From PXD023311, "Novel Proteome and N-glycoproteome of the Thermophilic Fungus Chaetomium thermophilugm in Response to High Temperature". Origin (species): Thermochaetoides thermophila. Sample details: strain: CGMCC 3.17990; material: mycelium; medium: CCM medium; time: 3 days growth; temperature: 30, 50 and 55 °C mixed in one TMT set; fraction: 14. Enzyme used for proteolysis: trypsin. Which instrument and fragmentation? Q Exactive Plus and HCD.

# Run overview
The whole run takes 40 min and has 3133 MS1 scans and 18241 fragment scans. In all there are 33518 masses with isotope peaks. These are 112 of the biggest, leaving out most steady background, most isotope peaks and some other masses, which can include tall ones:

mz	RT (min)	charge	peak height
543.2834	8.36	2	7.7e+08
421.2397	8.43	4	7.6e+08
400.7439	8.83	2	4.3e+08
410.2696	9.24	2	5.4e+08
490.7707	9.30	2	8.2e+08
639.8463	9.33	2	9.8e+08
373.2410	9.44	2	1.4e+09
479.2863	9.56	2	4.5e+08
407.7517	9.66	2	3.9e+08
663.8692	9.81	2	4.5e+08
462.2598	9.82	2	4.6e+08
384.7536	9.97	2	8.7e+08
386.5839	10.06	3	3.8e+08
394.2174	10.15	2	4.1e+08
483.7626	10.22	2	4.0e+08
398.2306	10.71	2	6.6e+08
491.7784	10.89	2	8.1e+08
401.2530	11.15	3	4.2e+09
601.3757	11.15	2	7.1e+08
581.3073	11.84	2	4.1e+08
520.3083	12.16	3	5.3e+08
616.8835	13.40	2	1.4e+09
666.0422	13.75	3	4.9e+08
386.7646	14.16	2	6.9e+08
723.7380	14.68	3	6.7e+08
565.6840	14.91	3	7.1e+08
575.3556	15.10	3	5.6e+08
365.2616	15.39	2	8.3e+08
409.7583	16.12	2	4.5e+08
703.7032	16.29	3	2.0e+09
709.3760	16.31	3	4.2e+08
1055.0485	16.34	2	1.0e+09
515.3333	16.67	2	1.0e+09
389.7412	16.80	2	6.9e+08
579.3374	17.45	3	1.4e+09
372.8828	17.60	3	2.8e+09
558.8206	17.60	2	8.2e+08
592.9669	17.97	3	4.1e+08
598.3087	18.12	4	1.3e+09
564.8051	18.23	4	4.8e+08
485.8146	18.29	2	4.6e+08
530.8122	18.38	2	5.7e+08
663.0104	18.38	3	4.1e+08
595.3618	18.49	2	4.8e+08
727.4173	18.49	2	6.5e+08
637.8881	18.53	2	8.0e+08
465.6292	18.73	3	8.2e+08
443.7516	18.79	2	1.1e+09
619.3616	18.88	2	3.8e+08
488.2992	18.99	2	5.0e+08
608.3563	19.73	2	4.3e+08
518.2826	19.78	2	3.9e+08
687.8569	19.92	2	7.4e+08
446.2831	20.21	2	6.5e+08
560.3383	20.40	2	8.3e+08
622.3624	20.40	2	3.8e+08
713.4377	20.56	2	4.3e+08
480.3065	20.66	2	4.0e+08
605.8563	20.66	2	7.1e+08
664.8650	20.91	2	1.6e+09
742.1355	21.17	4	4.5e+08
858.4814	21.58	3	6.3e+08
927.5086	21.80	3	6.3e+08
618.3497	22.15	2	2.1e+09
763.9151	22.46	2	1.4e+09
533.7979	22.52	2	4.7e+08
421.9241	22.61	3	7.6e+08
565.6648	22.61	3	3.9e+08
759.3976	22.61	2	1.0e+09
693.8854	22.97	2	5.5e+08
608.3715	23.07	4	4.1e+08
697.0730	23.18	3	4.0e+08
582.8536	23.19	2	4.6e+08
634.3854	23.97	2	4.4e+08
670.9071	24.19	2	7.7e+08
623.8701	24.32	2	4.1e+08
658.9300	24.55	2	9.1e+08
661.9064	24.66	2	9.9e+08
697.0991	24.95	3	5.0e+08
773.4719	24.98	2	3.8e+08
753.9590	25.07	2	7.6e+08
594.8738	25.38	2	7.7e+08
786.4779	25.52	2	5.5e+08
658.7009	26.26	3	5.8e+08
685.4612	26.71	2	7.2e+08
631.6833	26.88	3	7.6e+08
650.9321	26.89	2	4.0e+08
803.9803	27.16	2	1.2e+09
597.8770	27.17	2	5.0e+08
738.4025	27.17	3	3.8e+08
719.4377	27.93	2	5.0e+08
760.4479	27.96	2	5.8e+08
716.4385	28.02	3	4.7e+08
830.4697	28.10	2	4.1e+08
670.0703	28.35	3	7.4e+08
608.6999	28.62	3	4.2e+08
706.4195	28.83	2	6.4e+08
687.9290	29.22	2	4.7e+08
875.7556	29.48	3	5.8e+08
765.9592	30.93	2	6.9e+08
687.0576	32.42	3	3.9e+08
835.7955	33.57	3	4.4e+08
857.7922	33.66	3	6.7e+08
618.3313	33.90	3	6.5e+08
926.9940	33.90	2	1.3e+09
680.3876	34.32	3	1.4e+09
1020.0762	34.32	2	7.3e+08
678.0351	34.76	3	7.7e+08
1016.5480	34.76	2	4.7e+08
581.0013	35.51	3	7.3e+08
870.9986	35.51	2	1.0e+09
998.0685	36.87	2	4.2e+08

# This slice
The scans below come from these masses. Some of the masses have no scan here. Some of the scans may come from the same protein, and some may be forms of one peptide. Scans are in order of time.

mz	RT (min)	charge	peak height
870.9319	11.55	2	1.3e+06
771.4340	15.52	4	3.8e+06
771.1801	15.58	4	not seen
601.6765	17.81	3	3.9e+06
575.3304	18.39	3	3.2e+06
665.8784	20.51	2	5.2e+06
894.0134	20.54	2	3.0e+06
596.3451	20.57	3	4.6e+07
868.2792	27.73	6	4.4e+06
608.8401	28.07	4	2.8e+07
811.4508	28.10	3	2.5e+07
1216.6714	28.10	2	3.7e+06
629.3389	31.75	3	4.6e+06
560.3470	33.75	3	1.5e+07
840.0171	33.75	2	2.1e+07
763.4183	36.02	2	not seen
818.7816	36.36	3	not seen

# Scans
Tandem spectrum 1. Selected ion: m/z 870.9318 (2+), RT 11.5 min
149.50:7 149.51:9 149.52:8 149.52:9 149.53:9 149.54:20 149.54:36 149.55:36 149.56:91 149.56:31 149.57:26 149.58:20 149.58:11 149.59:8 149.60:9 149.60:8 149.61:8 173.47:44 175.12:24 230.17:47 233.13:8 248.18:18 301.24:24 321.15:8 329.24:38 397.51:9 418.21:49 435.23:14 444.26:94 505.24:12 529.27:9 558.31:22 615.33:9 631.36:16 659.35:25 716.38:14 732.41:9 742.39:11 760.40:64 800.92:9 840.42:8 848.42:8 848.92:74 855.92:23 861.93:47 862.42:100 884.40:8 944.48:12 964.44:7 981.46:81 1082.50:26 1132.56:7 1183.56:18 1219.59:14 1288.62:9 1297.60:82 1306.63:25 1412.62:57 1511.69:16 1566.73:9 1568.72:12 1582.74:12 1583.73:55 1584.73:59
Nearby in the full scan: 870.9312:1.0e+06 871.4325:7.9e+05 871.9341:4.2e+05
Best match: [+229.1629]-VDNTTPSSTSSPYR, confident, 99%
Source protein: Uncharacterized protein (CTHT_0009710, G0S0E3, Chaetomium thermophilum)
Peak labels: 175.12 is y(1)+ | 435.23 is y(3)+ | 884.40 is y(8)+ | 981.46 is y(9)+ | 1082.50 is y(10)+ | 1183.56 is y(11)+ | 1297.60 is y(12)+ | 1412.62 is y(13)+ | 329.24 is b(1)+ | 444.26 is b(2)+ | 558.31 is b(3)+ | 659.35 is b(4)+ | 760.40 is b(5)+ | 944.48 is b(7)+ | 1132.56 is b(9)+ | 1219.59 is b(10)+ | 1306.63 is b(11)+ | 1566.73 is b(13)+ | 321.15 is y(2)-NH3+ | 418.21 is y(3)-NH3+ | 505.24 is y(4)-NH3+ | 964.44 is y(9)-NH3+ | 742.39 is b(5)-H2O+ | 840.42 is b(6)-NH3+ | 1288.62 is b(11)-H2O+ | 301.24 is a(1)+ | 631.36 is a(4)+ | 732.41 is a(5)+ | 861.93 is p-H2O++ | 862.42 is p-NH3++ | 230.17 is tag ion

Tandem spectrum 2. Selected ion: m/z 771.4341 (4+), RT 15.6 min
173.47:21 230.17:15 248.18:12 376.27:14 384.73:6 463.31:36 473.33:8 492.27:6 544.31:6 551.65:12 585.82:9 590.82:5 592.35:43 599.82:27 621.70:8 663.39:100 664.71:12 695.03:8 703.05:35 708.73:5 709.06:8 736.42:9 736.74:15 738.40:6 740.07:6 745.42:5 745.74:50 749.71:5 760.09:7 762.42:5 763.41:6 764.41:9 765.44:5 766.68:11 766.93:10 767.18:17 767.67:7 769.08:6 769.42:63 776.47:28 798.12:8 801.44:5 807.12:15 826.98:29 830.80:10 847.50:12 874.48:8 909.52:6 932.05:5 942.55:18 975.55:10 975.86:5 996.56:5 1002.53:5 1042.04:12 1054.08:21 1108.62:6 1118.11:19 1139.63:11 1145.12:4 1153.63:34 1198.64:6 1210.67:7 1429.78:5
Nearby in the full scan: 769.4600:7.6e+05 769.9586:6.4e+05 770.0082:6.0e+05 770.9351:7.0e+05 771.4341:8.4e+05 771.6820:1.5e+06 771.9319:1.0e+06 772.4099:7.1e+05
Best match: [+229.1629]-RVPGESGASQPK[+229.1629]PIEDQAIAESK[+229.1629] as its M+1 isotope, confident, 99%
Source protein: Uncharacterized protein (CTHT_0009710, G0S0E3, Chaetomium thermophilum)
Peak labels: 376.27 is y(1)+ | 463.31 is y(2)+ | 592.35 is y(3)+ | 663.39 is y(4)+ | 776.47 is y(5)+ | 847.50 is y(6)+ | 1429.78 is y(11)+ | 942.55 is y(13)++ | 384.73 is b(5)++ | 492.27 is b(8)++ | 1198.64 is b(10)+ | 599.82 is b(10)++ | 826.98 is b(12)++ | 551.65 is b(12)+++ | 932.05 is b(14)++ | 621.70 is b(14)+++ | 996.56 is b(15)++ | 664.71 is b(15)+++ | 1054.08 is b(16)++ | 703.05 is b(16)+++ | 1118.11 is b(17)++ | 745.74 is b(17)+++ | 1153.63 is b(18)++ | 769.42 is b(18)+++ | 807.12 is b(19)+++ | 830.80 is b(20)+++ | 590.82 is b(10)-H2O++ | 1145.12 is b(18)-NH3++ | 766.68 is p-H2O++++ | 766.93 is p-NH3++++ | 909.52 is PK[+229.1629]PIED internal | 230.17 is tag ion | 767.18 is p-NH3++++ M+1

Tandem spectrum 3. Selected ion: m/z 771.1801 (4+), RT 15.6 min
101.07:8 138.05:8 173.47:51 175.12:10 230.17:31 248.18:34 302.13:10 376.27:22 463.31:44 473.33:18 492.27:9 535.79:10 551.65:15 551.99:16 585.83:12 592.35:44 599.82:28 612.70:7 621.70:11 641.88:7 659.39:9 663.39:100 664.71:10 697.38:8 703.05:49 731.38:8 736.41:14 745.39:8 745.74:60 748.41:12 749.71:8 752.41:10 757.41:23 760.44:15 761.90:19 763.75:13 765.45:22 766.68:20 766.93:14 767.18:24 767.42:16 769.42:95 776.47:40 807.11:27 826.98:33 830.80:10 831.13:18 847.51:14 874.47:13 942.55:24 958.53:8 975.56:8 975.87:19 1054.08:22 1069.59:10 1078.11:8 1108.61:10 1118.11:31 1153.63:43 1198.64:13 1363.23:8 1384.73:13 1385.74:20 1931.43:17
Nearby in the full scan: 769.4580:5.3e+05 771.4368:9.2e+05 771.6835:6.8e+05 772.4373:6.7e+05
Best match: [+229.1629]-RVPGESGASQPK[+229.1629]PIEDQAIAESK[+229.1629], confident, 98%
Source protein: Uncharacterized protein (CTHT_0009710, G0S0E3, Chaetomium thermophilum)
Peak labels: 376.27 is y(1)+ | 463.31 is y(2)+ | 592.35 is y(3)+ | 663.39 is y(4)+ | 776.47 is y(5)+ | 847.51 is y(6)+ | 975.56 is y(7)+ | 942.55 is y(13)++ | 492.27 is b(8)++ | 535.79 is b(9)++ | 1198.64 is b(10)+ | 599.82 is b(10)++ | 826.98 is b(12)++ | 551.65 is b(12)+++ | 621.70 is b(14)+++ | 664.71 is b(15)+++ | 1054.08 is b(16)++ | 703.05 is b(16)+++ | 1118.11 is b(17)++ | 745.74 is b(17)+++ | 1153.63 is b(18)++ | 769.42 is b(18)+++ | 807.11 is b(19)+++ | 830.80 is b(20)+++ | 958.53 is y(7)-NH3+ | 766.68 is p-H2O++++ | 766.93 is p-NH3++++ | 101.07 is imm. Q | 230.17 is tag ion | 551.99 is b(12)+++ M+1 | 767.18 is p-NH3++++ M+1 | 767.42 is p-NH3++++ M+2 | 831.13 is b(20)+++ M+1

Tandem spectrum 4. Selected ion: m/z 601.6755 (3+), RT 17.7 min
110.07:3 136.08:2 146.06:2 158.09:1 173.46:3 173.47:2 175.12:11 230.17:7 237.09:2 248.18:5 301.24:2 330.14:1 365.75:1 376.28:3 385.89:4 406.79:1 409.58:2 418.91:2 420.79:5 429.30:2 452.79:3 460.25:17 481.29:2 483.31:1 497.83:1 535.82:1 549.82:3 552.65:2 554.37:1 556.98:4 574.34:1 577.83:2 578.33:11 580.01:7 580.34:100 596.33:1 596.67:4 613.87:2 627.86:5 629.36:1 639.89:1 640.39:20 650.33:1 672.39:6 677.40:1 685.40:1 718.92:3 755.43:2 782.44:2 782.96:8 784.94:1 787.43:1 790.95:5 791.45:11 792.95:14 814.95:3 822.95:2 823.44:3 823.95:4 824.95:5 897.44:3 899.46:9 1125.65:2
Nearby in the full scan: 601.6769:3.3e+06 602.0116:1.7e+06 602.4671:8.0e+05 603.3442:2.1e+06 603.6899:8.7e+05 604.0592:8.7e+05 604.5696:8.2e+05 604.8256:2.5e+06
Best match: [+229.1629]-GM[+15.9949]LK[+229.1629]PGLGDIGDR, probable, 90%
Source protein: uracil phosphoribosyltransferase (CTHT_0026710, G0S6M2, Chaetomium thermophilum)
Peak labels: 175.12 is y(1)+ | 460.25 is y(4)+ | 899.46 is y(9)+ | 685.40 is y(11)++ | 452.79 is b(4)++ | 672.39 is b(9)++ | 814.95 is b(12)++ | 158.09 is y(1)-NH3+ | 330.14 is y(3)-NH3+ | 483.31 is b(3)-CH4SO+ | 580.34 is p-CH4SO+++ | 230.17 is tag ion

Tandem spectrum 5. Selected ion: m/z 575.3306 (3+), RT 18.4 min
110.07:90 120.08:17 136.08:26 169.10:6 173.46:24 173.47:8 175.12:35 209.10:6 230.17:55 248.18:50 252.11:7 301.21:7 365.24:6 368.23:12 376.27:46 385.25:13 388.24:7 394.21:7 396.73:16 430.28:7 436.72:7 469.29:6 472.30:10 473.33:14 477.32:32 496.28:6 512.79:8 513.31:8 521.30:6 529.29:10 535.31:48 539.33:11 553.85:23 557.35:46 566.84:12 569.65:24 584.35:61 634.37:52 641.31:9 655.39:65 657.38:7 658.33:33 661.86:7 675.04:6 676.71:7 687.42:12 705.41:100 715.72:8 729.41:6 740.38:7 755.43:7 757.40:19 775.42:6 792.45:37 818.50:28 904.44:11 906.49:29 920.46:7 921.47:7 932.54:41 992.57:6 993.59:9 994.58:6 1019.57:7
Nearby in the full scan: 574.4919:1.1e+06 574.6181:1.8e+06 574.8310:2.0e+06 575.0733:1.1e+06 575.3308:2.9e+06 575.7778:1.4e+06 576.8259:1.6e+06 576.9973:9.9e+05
Best match: [+229.1629]-ASFVAINHAAQPLR, confident, 99%
Source protein: Uncharacterized protein (CTHT_0045850, G0S9G9, Chaetomium thermophilum)
Peak labels: 175.12 is y(1)+ | 385.25 is y(3)+ | 513.31 is y(4)+ | 584.35 is y(5)+ | 655.39 is y(6)+ | 792.45 is y(7)+ | 396.73 is y(7)++ | 906.49 is y(8)+ | 1019.57 is y(9)+ | 301.21 is b(1)+ | 388.24 is b(2)+ | 535.31 is b(3)+ | 634.37 is b(4)+ | 705.41 is b(5)+ | 818.50 is b(6)+ | 932.54 is b(7)+ | 368.23 is y(3)-NH3+ | 496.28 is y(4)-NH3+ | 775.42 is y(7)-NH3+ | 661.86 is b(11)-NH3++ | 569.65 is p-NH3+++ | 209.10 is HA internal | 252.11 is NH internal | 110.07 is imm. H | 120.08 is imm. F | 230.17 is tag ion

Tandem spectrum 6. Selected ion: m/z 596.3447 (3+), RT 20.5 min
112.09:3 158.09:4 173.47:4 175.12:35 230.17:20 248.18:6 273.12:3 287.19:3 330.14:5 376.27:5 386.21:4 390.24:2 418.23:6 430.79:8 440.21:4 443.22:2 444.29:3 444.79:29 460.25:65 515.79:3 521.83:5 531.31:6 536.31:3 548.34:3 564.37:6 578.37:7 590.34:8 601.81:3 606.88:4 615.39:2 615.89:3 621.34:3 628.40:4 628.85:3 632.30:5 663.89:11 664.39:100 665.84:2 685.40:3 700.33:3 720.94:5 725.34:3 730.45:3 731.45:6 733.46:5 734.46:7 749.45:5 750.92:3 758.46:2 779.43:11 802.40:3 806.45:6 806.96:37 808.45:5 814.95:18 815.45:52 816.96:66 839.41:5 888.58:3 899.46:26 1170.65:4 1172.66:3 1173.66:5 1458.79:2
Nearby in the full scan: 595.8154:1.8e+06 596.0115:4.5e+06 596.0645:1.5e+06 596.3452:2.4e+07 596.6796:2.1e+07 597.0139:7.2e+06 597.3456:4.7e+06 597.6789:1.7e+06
Relative to scan 4, this peptide measures about 15.99 Da lighter. Recurring here: that scan's y(1)+, y(4)+, y(9)+ and y(11)++. Moved by the same mass, divided by the ion's charge: scan 4's b(4)++ to 444.79, b(9)++ to 664.39, b(12)++ to 806.96.
Best match: [+229.1629]-GMLK[+229.1629]PGLGDIGDR, confident, 99%
Source protein: uracil phosphoribosyltransferase (CTHT_0026710, G0S6M2, Chaetomium thermophilum)
Peak labels: 175.12 is y(1)+ | 460.25 is y(4)+ | 632.30 is y(6)+ | 802.40 is y(8)+ | 899.46 is y(9)+ | 628.85 is y(10)++ | 685.40 is y(11)++ | 750.92 is y(12)++ | 287.19 is b(1)+ | 418.23 is b(2)+ | 531.31 is b(3)+ | 888.58 is b(4)+ | 444.79 is b(4)++ | 521.83 is b(6)++ | 578.37 is b(7)++ | 606.88 is b(8)++ | 664.39 is b(9)++ | 720.94 is b(10)++ | 749.45 is b(11)++ | 806.96 is b(12)++ | 158.09 is y(1)-NH3+ | 273.12 is y(2)-NH3+ | 330.14 is y(3)-NH3+ | 443.22 is y(4)-NH3+ | 390.24 is a(2)+ | 590.34 is p-H2O+++ | 440.21 is PGLGD internal | 112.09 is imm. R-NH3 | 230.17 is tag ion

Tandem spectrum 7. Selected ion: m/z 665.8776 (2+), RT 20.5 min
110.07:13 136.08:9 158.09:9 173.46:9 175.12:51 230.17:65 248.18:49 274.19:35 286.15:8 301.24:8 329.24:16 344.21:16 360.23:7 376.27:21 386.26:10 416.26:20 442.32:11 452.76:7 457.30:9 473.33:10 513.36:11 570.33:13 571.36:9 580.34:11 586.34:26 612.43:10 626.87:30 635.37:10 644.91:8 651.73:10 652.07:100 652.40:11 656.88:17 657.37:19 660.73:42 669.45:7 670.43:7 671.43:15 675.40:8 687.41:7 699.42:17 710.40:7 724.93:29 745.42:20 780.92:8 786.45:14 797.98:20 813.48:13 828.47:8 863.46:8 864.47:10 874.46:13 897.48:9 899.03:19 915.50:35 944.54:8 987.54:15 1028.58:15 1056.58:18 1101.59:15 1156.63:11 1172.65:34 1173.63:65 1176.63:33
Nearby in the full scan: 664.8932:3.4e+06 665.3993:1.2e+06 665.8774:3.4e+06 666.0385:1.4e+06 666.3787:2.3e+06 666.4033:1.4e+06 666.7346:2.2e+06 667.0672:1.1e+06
Best match: [+229.1629]-NLEISELQR, confident, 99%
Source protein: Uncharacterized protein (CTHT_0045850, G0S9G9, Chaetomium thermophilum)
Peak labels: 175.12 is y(1)+ | 416.26 is y(3)+ | 745.42 is y(6)+ | 874.46 is y(7)+ | 987.54 is y(8)+ | 344.21 is b(1)+ | 457.30 is b(2)+ | 586.34 is b(3)+ | 699.42 is b(4)+ | 786.45 is b(5)+ | 915.50 is b(6)+ | 1028.58 is b(7)+ | 1156.63 is b(8)+ | 158.09 is y(1)-NH3+ | 286.15 is y(2)-NH3+ | 897.48 is b(6)-H2O+ | 656.88 is p-H2O++ | 657.37 is p-NH3++ | 230.17 is tag ion

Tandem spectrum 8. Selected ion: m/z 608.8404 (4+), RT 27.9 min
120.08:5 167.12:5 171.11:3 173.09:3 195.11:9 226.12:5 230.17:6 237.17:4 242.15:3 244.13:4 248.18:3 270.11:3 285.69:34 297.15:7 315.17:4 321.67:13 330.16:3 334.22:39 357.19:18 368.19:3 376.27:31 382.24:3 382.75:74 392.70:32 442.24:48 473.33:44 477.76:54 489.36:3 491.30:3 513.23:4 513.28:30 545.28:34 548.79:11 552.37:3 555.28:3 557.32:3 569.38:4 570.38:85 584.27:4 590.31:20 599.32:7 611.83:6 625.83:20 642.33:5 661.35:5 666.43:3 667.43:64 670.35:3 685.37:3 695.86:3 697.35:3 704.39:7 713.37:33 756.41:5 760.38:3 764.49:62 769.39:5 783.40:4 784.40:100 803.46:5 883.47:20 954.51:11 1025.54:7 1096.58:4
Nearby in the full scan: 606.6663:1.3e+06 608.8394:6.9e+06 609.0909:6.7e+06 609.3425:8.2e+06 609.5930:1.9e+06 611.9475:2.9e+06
Best match: [+229.1629]-EADPAAVAAATAASELPPPPK[+229.1629], confident, 99%
Source protein: Uncharacterized protein (CTHT_0060070, G0SEX8, Chaetomium thermophilum)
Peak labels: 376.27 is y(1)+ | 473.33 is y(2)+ | 237.17 is y(2)++ | 570.38 is y(3)+ | 285.69 is y(3)++ | 667.43 is y(4)+ | 334.22 is y(4)++ | 764.49 is y(5)+ | 382.75 is y(5)++ | 545.28 is b(3)+ | 642.33 is b(4)+ | 713.37 is b(5)+ | 784.40 is b(6)+ | 883.47 is b(7)+ | 954.51 is b(8)+ | 1025.54 is b(9)+ | 1096.58 is b(10)+ | 552.37 is y(3)-H2O+ | 685.37 is a(5)+ | 756.41 is a(6)+ | 167.12 is PP-CO internal | 171.11 is AV internal | 173.09 is AT internal | 195.11 is PP internal | 226.12 is AAT-H2O internal | 242.15 is AAV internal | 244.13 is AAT internal | 315.17 is AAAT internal | 330.16 is SEL internal | 230.17 is tag ion

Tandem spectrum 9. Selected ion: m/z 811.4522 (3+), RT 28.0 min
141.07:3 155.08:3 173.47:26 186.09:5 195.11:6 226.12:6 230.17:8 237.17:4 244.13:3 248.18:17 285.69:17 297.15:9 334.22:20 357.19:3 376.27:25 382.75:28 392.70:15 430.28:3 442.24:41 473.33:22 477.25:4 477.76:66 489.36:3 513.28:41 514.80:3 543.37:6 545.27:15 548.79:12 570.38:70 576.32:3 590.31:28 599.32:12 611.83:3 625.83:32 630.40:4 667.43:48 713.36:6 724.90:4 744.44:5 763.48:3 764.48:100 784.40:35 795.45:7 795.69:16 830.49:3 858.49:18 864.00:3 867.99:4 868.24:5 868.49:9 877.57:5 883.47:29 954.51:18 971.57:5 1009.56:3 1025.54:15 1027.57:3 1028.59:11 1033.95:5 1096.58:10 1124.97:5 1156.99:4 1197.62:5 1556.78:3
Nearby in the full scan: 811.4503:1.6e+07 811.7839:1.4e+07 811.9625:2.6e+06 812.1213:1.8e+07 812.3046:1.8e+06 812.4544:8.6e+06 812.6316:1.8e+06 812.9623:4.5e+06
Same neutral mass as scan 8, at another charge and at about the same time. The peaks in common include that scan's y(2)+, y(2)++, y(3)+, y(3)++, y(4)+, y(4)++, y(5)+ and y(5)++.
Best match: [+229.1629]-EADPAAVAAATAASELPPPPK[+229.1629], confident, 99%
Source protein: Uncharacterized protein (CTHT_0060070, G0SEX8, Chaetomium thermophilum)
Peak labels: 376.27 is y(1)+ | 473.33 is y(2)+ | 237.17 is y(2)++ | 570.38 is y(3)+ | 285.69 is y(3)++ | 667.43 is y(4)+ | 334.22 is y(4)++ | 764.48 is y(5)+ | 382.75 is y(5)++ | 877.57 is y(6)+ | 545.27 is b(3)+ | 713.36 is b(5)+ | 784.40 is b(6)+ | 883.47 is b(7)+ | 954.51 is b(8)+ | 1025.54 is b(9)+ | 1096.58 is b(10)+ | 1197.62 is b(11)+ | 195.11 is PP internal | 226.12 is AAT-H2O internal | 244.13 is AAT internal | 230.17 is tag ion

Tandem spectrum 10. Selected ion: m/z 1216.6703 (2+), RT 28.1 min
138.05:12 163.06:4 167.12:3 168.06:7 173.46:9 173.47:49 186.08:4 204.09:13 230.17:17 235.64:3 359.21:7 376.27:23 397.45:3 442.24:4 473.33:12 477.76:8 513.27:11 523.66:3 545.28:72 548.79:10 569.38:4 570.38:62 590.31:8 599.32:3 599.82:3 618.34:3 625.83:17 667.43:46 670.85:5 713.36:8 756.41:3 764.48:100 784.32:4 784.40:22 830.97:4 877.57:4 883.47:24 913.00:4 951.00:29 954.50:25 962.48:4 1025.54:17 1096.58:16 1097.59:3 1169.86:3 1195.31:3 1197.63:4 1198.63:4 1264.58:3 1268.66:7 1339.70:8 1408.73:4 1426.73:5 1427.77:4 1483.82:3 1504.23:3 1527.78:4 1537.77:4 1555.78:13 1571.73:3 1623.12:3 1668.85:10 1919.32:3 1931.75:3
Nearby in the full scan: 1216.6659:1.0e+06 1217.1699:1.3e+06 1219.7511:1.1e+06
The same neutral mass as scan 8, in a different charge state and at about the same time. The peaks in common include scan 8's b(8)+, b(9)+, b(10)+, y(1)+, y(2)+, y(3)+, y(4)+ and y(5)+.
Best match: [+229.1629]-EADPAAVAAATAASELPPPPK[+229.1629], confident, 99%
Source protein: Uncharacterized protein (CTHT_0060070, G0SEX8, Chaetomium thermophilum)
Peak labels: 376.27 is y(1)+ | 473.33 is y(2)+ | 570.38 is y(3)+ | 667.43 is y(4)+ | 764.48 is y(5)+ | 877.57 is y(6)+ | 359.21 is b(1)+ | 545.28 is b(3)+ | 713.36 is b(5)+ | 784.40 is b(6)+ | 883.47 is b(7)+ | 954.50 is b(8)+ | 1025.54 is b(9)+ | 1096.58 is b(10)+ | 1197.63 is b(11)+ | 1268.66 is b(12)+ | 1339.70 is b(13)+ | 1426.73 is b(14)+ | 1555.78 is b(15)+ | 1668.85 is b(16)+ | 1408.73 is b(14)-H2O+ | 1537.77 is b(15)-H2O+ | 756.41 is a(6)+ | 1527.78 is a(15)+ | 230.17 is tag ion | 1198.63 is b(11)+ M+1

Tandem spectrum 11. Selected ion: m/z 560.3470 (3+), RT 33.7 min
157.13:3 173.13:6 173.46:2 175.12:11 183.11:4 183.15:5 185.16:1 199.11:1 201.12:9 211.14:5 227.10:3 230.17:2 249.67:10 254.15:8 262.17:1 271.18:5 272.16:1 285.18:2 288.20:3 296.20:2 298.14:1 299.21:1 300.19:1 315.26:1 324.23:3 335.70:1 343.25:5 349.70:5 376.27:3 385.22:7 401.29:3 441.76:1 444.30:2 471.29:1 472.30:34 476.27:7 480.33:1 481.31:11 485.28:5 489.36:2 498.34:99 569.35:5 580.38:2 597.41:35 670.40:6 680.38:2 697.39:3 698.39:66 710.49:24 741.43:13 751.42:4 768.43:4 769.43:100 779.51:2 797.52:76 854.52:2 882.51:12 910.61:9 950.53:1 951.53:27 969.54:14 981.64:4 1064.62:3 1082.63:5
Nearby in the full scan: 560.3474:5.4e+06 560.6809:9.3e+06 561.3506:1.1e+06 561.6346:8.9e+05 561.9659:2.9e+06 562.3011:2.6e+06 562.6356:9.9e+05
Best match: [+229.1629]-LEPEAISLVPILR, confident, 99%
Source protein: uracil phosphoribosyltransferase (CTHT_0026710, G0S6M2, Chaetomium thermophilum)
Peak labels: 175.12 is y(1)+ | 288.20 is y(2)+ | 401.29 is y(3)+ | 498.34 is y(4)+ | 249.67 is y(4)++ | 597.41 is y(5)+ | 299.21 is y(5)++ | 710.49 is y(6)+ | 797.52 is y(7)+ | 910.61 is y(8)+ | 981.64 is y(9)+ | 343.25 is b(1)+ | 472.30 is b(2)+ | 569.35 is b(3)+ | 698.39 is b(4)+ | 769.43 is b(5)+ | 882.51 is b(6)+ | 969.54 is b(7)+ | 1082.63 is b(8)+ | 271.18 is y(2)-NH3+ | 480.33 is y(4)-H2O+ | 481.31 is y(4)-NH3+ | 580.38 is y(5)-NH3+ | 779.51 is y(7)-H2O+ | 680.38 is b(4)-H2O+ | 751.42 is b(5)-H2O+ | 951.53 is b(7)-H2O+ | 1064.62 is b(8)-H2O+ | 315.26 is a(1)+ | 444.30 is a(2)+ | 670.40 is a(4)+ | 741.43 is a(5)+ | 854.52 is a(6)+ | 173.13 is IS-CO internal | 183.11 is IS-H2O internal | 183.15 is PI-CO internal | 199.11 is EP-CO internal | 201.12 is IS internal | 211.14 is PI internal | 227.10 is EP internal | 254.15 is AIS-H2O internal | 272.16 is AIS internal | 298.14 is PEA internal | 300.19 is SLV internal | 324.23 is PIL internal | 230.17 is tag ion

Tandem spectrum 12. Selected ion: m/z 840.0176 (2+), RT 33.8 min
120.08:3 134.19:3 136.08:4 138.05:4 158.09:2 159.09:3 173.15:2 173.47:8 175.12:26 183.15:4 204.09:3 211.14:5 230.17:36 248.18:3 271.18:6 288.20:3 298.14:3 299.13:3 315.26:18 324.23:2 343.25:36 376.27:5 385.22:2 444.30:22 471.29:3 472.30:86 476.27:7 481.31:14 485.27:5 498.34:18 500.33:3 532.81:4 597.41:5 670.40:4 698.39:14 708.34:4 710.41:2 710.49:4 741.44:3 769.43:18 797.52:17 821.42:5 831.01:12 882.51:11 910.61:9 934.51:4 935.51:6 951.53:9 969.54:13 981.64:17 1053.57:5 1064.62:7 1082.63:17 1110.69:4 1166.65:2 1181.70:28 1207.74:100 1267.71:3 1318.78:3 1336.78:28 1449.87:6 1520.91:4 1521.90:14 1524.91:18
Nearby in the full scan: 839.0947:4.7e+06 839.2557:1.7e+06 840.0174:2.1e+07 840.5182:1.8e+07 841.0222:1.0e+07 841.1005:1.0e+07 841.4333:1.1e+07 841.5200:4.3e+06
The same neutral mass as scan 11, at another charge and at about the same time. The peaks in common include scan 11's y(1)+, y(2)+, y(4)+, y(5)+, y(6)+, y(7)+, y(8)+ and y(9)+.
Best match: [+229.1629]-LEPEAISLVPILR, confident, 99%
Source protein: uracil phosphoribosyltransferase (CTHT_0026710, G0S6M2, Chaetomium thermophilum)
Peak labels: 175.12 is y(1)+ | 288.20 is y(2)+ | 498.34 is y(4)+ | 597.41 is y(5)+ | 710.49 is y(6)+ | 797.52 is y(7)+ | 910.61 is y(8)+ | 981.64 is y(9)+ | 1110.69 is y(10)+ | 1207.74 is y(11)+ | 1336.78 is y(12)+ | 343.25 is b(1)+ | 472.30 is b(2)+ | 698.39 is b(4)+ | 769.43 is b(5)+ | 882.51 is b(6)+ | 969.54 is b(7)+ | 1082.63 is b(8)+ | 1181.70 is b(9)+ | 158.09 is y(1)-NH3+ | 271.18 is y(2)-NH3+ | 481.31 is y(4)-NH3+ | 1318.78 is y(12)-H2O+ | 951.53 is b(7)-H2O+ | 1064.62 is b(8)-H2O+ | 315.26 is a(1)+ | 444.30 is a(2)+ | 670.40 is a(4)+ | 741.44 is a(5)+ | 831.01 is p-H2O++ | 183.15 is PI-CO internal | 211.14 is PI internal | 298.14 is PEA internal | 324.23 is PIL internal | 230.17 is tag ion

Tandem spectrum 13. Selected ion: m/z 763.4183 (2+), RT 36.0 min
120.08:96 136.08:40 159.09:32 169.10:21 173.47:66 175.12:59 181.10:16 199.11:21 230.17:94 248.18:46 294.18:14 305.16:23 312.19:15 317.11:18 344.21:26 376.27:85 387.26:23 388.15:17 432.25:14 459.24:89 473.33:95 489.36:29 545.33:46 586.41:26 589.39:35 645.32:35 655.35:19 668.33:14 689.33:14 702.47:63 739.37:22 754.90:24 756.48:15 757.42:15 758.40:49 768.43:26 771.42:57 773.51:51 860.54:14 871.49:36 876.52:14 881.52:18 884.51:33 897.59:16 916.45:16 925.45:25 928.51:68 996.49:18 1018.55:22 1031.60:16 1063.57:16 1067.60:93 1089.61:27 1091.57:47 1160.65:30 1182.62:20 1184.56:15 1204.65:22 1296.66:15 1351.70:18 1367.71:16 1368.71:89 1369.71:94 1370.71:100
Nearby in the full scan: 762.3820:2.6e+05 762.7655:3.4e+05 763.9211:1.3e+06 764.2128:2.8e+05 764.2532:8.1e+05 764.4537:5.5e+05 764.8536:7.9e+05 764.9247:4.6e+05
Best match: [+229.1629]-NDWILGYLFR, confident, 99%
Source protein: Uncharacterized protein (CTHT_0009710, G0S0E3, Chaetomium thermophilum)
Peak labels: 175.12 is y(1)+ | 655.35 is y(5)+ | 768.43 is y(6)+ | 881.52 is y(7)+ | 1067.60 is y(8)+ | 1182.62 is y(9)+ | 344.21 is b(1)+ | 459.24 is b(2)+ | 645.32 is b(3)+ | 758.40 is b(4)+ | 871.49 is b(5)+ | 928.51 is b(6)+ | 1091.57 is b(7)+ | 1204.65 is b(8)+ | 305.16 is y(2)-NH3+ | 1063.57 is a(7)+ | 754.90 is p-NH3++ | 120.08 is imm. F | 136.08 is imm. Y | 159.09 is imm. W | 230.17 is tag ion

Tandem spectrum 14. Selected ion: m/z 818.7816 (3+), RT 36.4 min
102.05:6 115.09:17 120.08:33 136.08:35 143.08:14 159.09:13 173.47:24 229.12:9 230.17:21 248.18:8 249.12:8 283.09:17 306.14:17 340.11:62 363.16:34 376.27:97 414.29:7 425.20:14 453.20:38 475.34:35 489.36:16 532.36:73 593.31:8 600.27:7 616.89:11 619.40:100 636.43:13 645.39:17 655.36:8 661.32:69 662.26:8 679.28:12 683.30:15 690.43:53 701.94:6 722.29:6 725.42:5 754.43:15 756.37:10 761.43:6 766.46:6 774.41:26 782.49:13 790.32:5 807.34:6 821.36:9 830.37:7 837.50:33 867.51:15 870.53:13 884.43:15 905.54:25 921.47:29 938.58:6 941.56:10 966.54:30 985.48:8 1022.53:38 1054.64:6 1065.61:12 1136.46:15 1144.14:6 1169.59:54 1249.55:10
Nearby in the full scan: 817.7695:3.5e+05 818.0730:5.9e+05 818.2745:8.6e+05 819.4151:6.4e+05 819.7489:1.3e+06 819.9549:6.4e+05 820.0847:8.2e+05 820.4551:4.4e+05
Best match: [+229.1629]-TDFYQTQTSVIASFFLK[+229.1629], confident, 99%
Source protein: Uncharacterized protein (CTHT_0060070, G0SEX8, Chaetomium thermophilum)
Peak labels: 376.27 is y(1)+ | 489.36 is y(2)+ | 636.43 is y(3)+ | 870.53 is y(5)+ | 941.56 is y(6)+ | 1054.64 is y(7)+ | 593.31 is b(3)+ | 756.37 is b(4)+ | 884.43 is b(5)+ | 985.48 is b(6)+ | 619.40 is y(3)-NH3+ | 306.14 is ASF internal | 120.08 is imm. F | 136.08 is imm. Y | 230.17 is tag ion

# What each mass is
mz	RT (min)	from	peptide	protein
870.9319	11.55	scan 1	[+229.1629]-VDNTTPSSTSSPYR	Uncharacterized protein (G0S0E3)
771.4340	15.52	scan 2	[+229.1629]-RVPGESGASQPK[+229.1629]PIEDQAIAESK[+229.1629] as its M+1 isotope	Uncharacterized protein (G0S0E3)
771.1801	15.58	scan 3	[+229.1629]-RVPGESGASQPK[+229.1629]PIEDQAIAESK[+229.1629]	Uncharacterized protein (G0S0E3)
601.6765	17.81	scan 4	[+229.1629]-GM[+15.9949]LK[+229.1629]PGLGDIGDR	uracil phosphoribosyltransferase (G0S6M2)
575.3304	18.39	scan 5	[+229.1629]-ASFVAINHAAQPLR	Uncharacterized protein (G0S9G9)
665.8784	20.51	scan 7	[+229.1629]-NLEISELQR	Uncharacterized protein (G0S9G9)
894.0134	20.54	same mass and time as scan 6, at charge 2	[+229.1629]-GMLK[+229.1629]PGLGDIGDR	uracil phosphoribosyltransferase (G0S6M2)
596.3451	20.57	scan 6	[+229.1629]-GMLK[+229.1629]PGLGDIGDR	uracil phosphoribosyltransferase (G0S6M2)
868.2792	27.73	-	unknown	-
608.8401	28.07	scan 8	[+229.1629]-EADPAAVAAATAASELPPPPK[+229.1629]	Uncharacterized protein (G0SEX8)
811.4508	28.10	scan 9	[+229.1629]-EADPAAVAAATAASELPPPPK[+229.1629]	Uncharacterized protein (G0SEX8)
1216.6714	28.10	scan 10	[+229.1629]-EADPAAVAAATAASELPPPPK[+229.1629]	Uncharacterized protein (G0SEX8)
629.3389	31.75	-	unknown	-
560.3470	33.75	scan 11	[+229.1629]-LEPEAISLVPILR	uracil phosphoribosyltransferase (G0S6M2)
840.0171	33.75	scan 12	[+229.1629]-LEPEAISLVPILR	uracil phosphoribosyltransferase (G0S6M2)
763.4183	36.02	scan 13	[+229.1629]-NDWILGYLFR	Uncharacterized protein (G0S0E3)
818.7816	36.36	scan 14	[+229.1629]-TDFYQTQTSVIASFFLK[+229.1629]	Uncharacterized protein (G0SEX8)

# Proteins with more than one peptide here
- Scans 1, 2, 3 and 13: 3 peptides of Uncharacterized protein (CTHT_0009710, G0S0E3, Chaetomium thermophilum). These scans cover residues 89-111, 758-767 and 990-1003 of its 1127 residues.
- Scans 4, 6, 11 and 12: 2 peptides of uracil phosphoribosyltransferase (CTHT_0026710, G0S6M2, Chaetomium thermophilum). These scans cover residues 74-86 and 205-217 of its 224 residues.
- Scans 5 and 7: 2 peptides of Uncharacterized protein (CTHT_0045850, G0S9G9, Chaetomium thermophilum). These scans cover residues 82-90 and 735-748 of its 1050 residues.
- Scans 8, 9, 10 and 14: 2 peptides of Uncharacterized protein (CTHT_0060070, G0SEX8, Chaetomium thermophilum). These scans cover residues 92-112 and 235-251 of its 339 residues.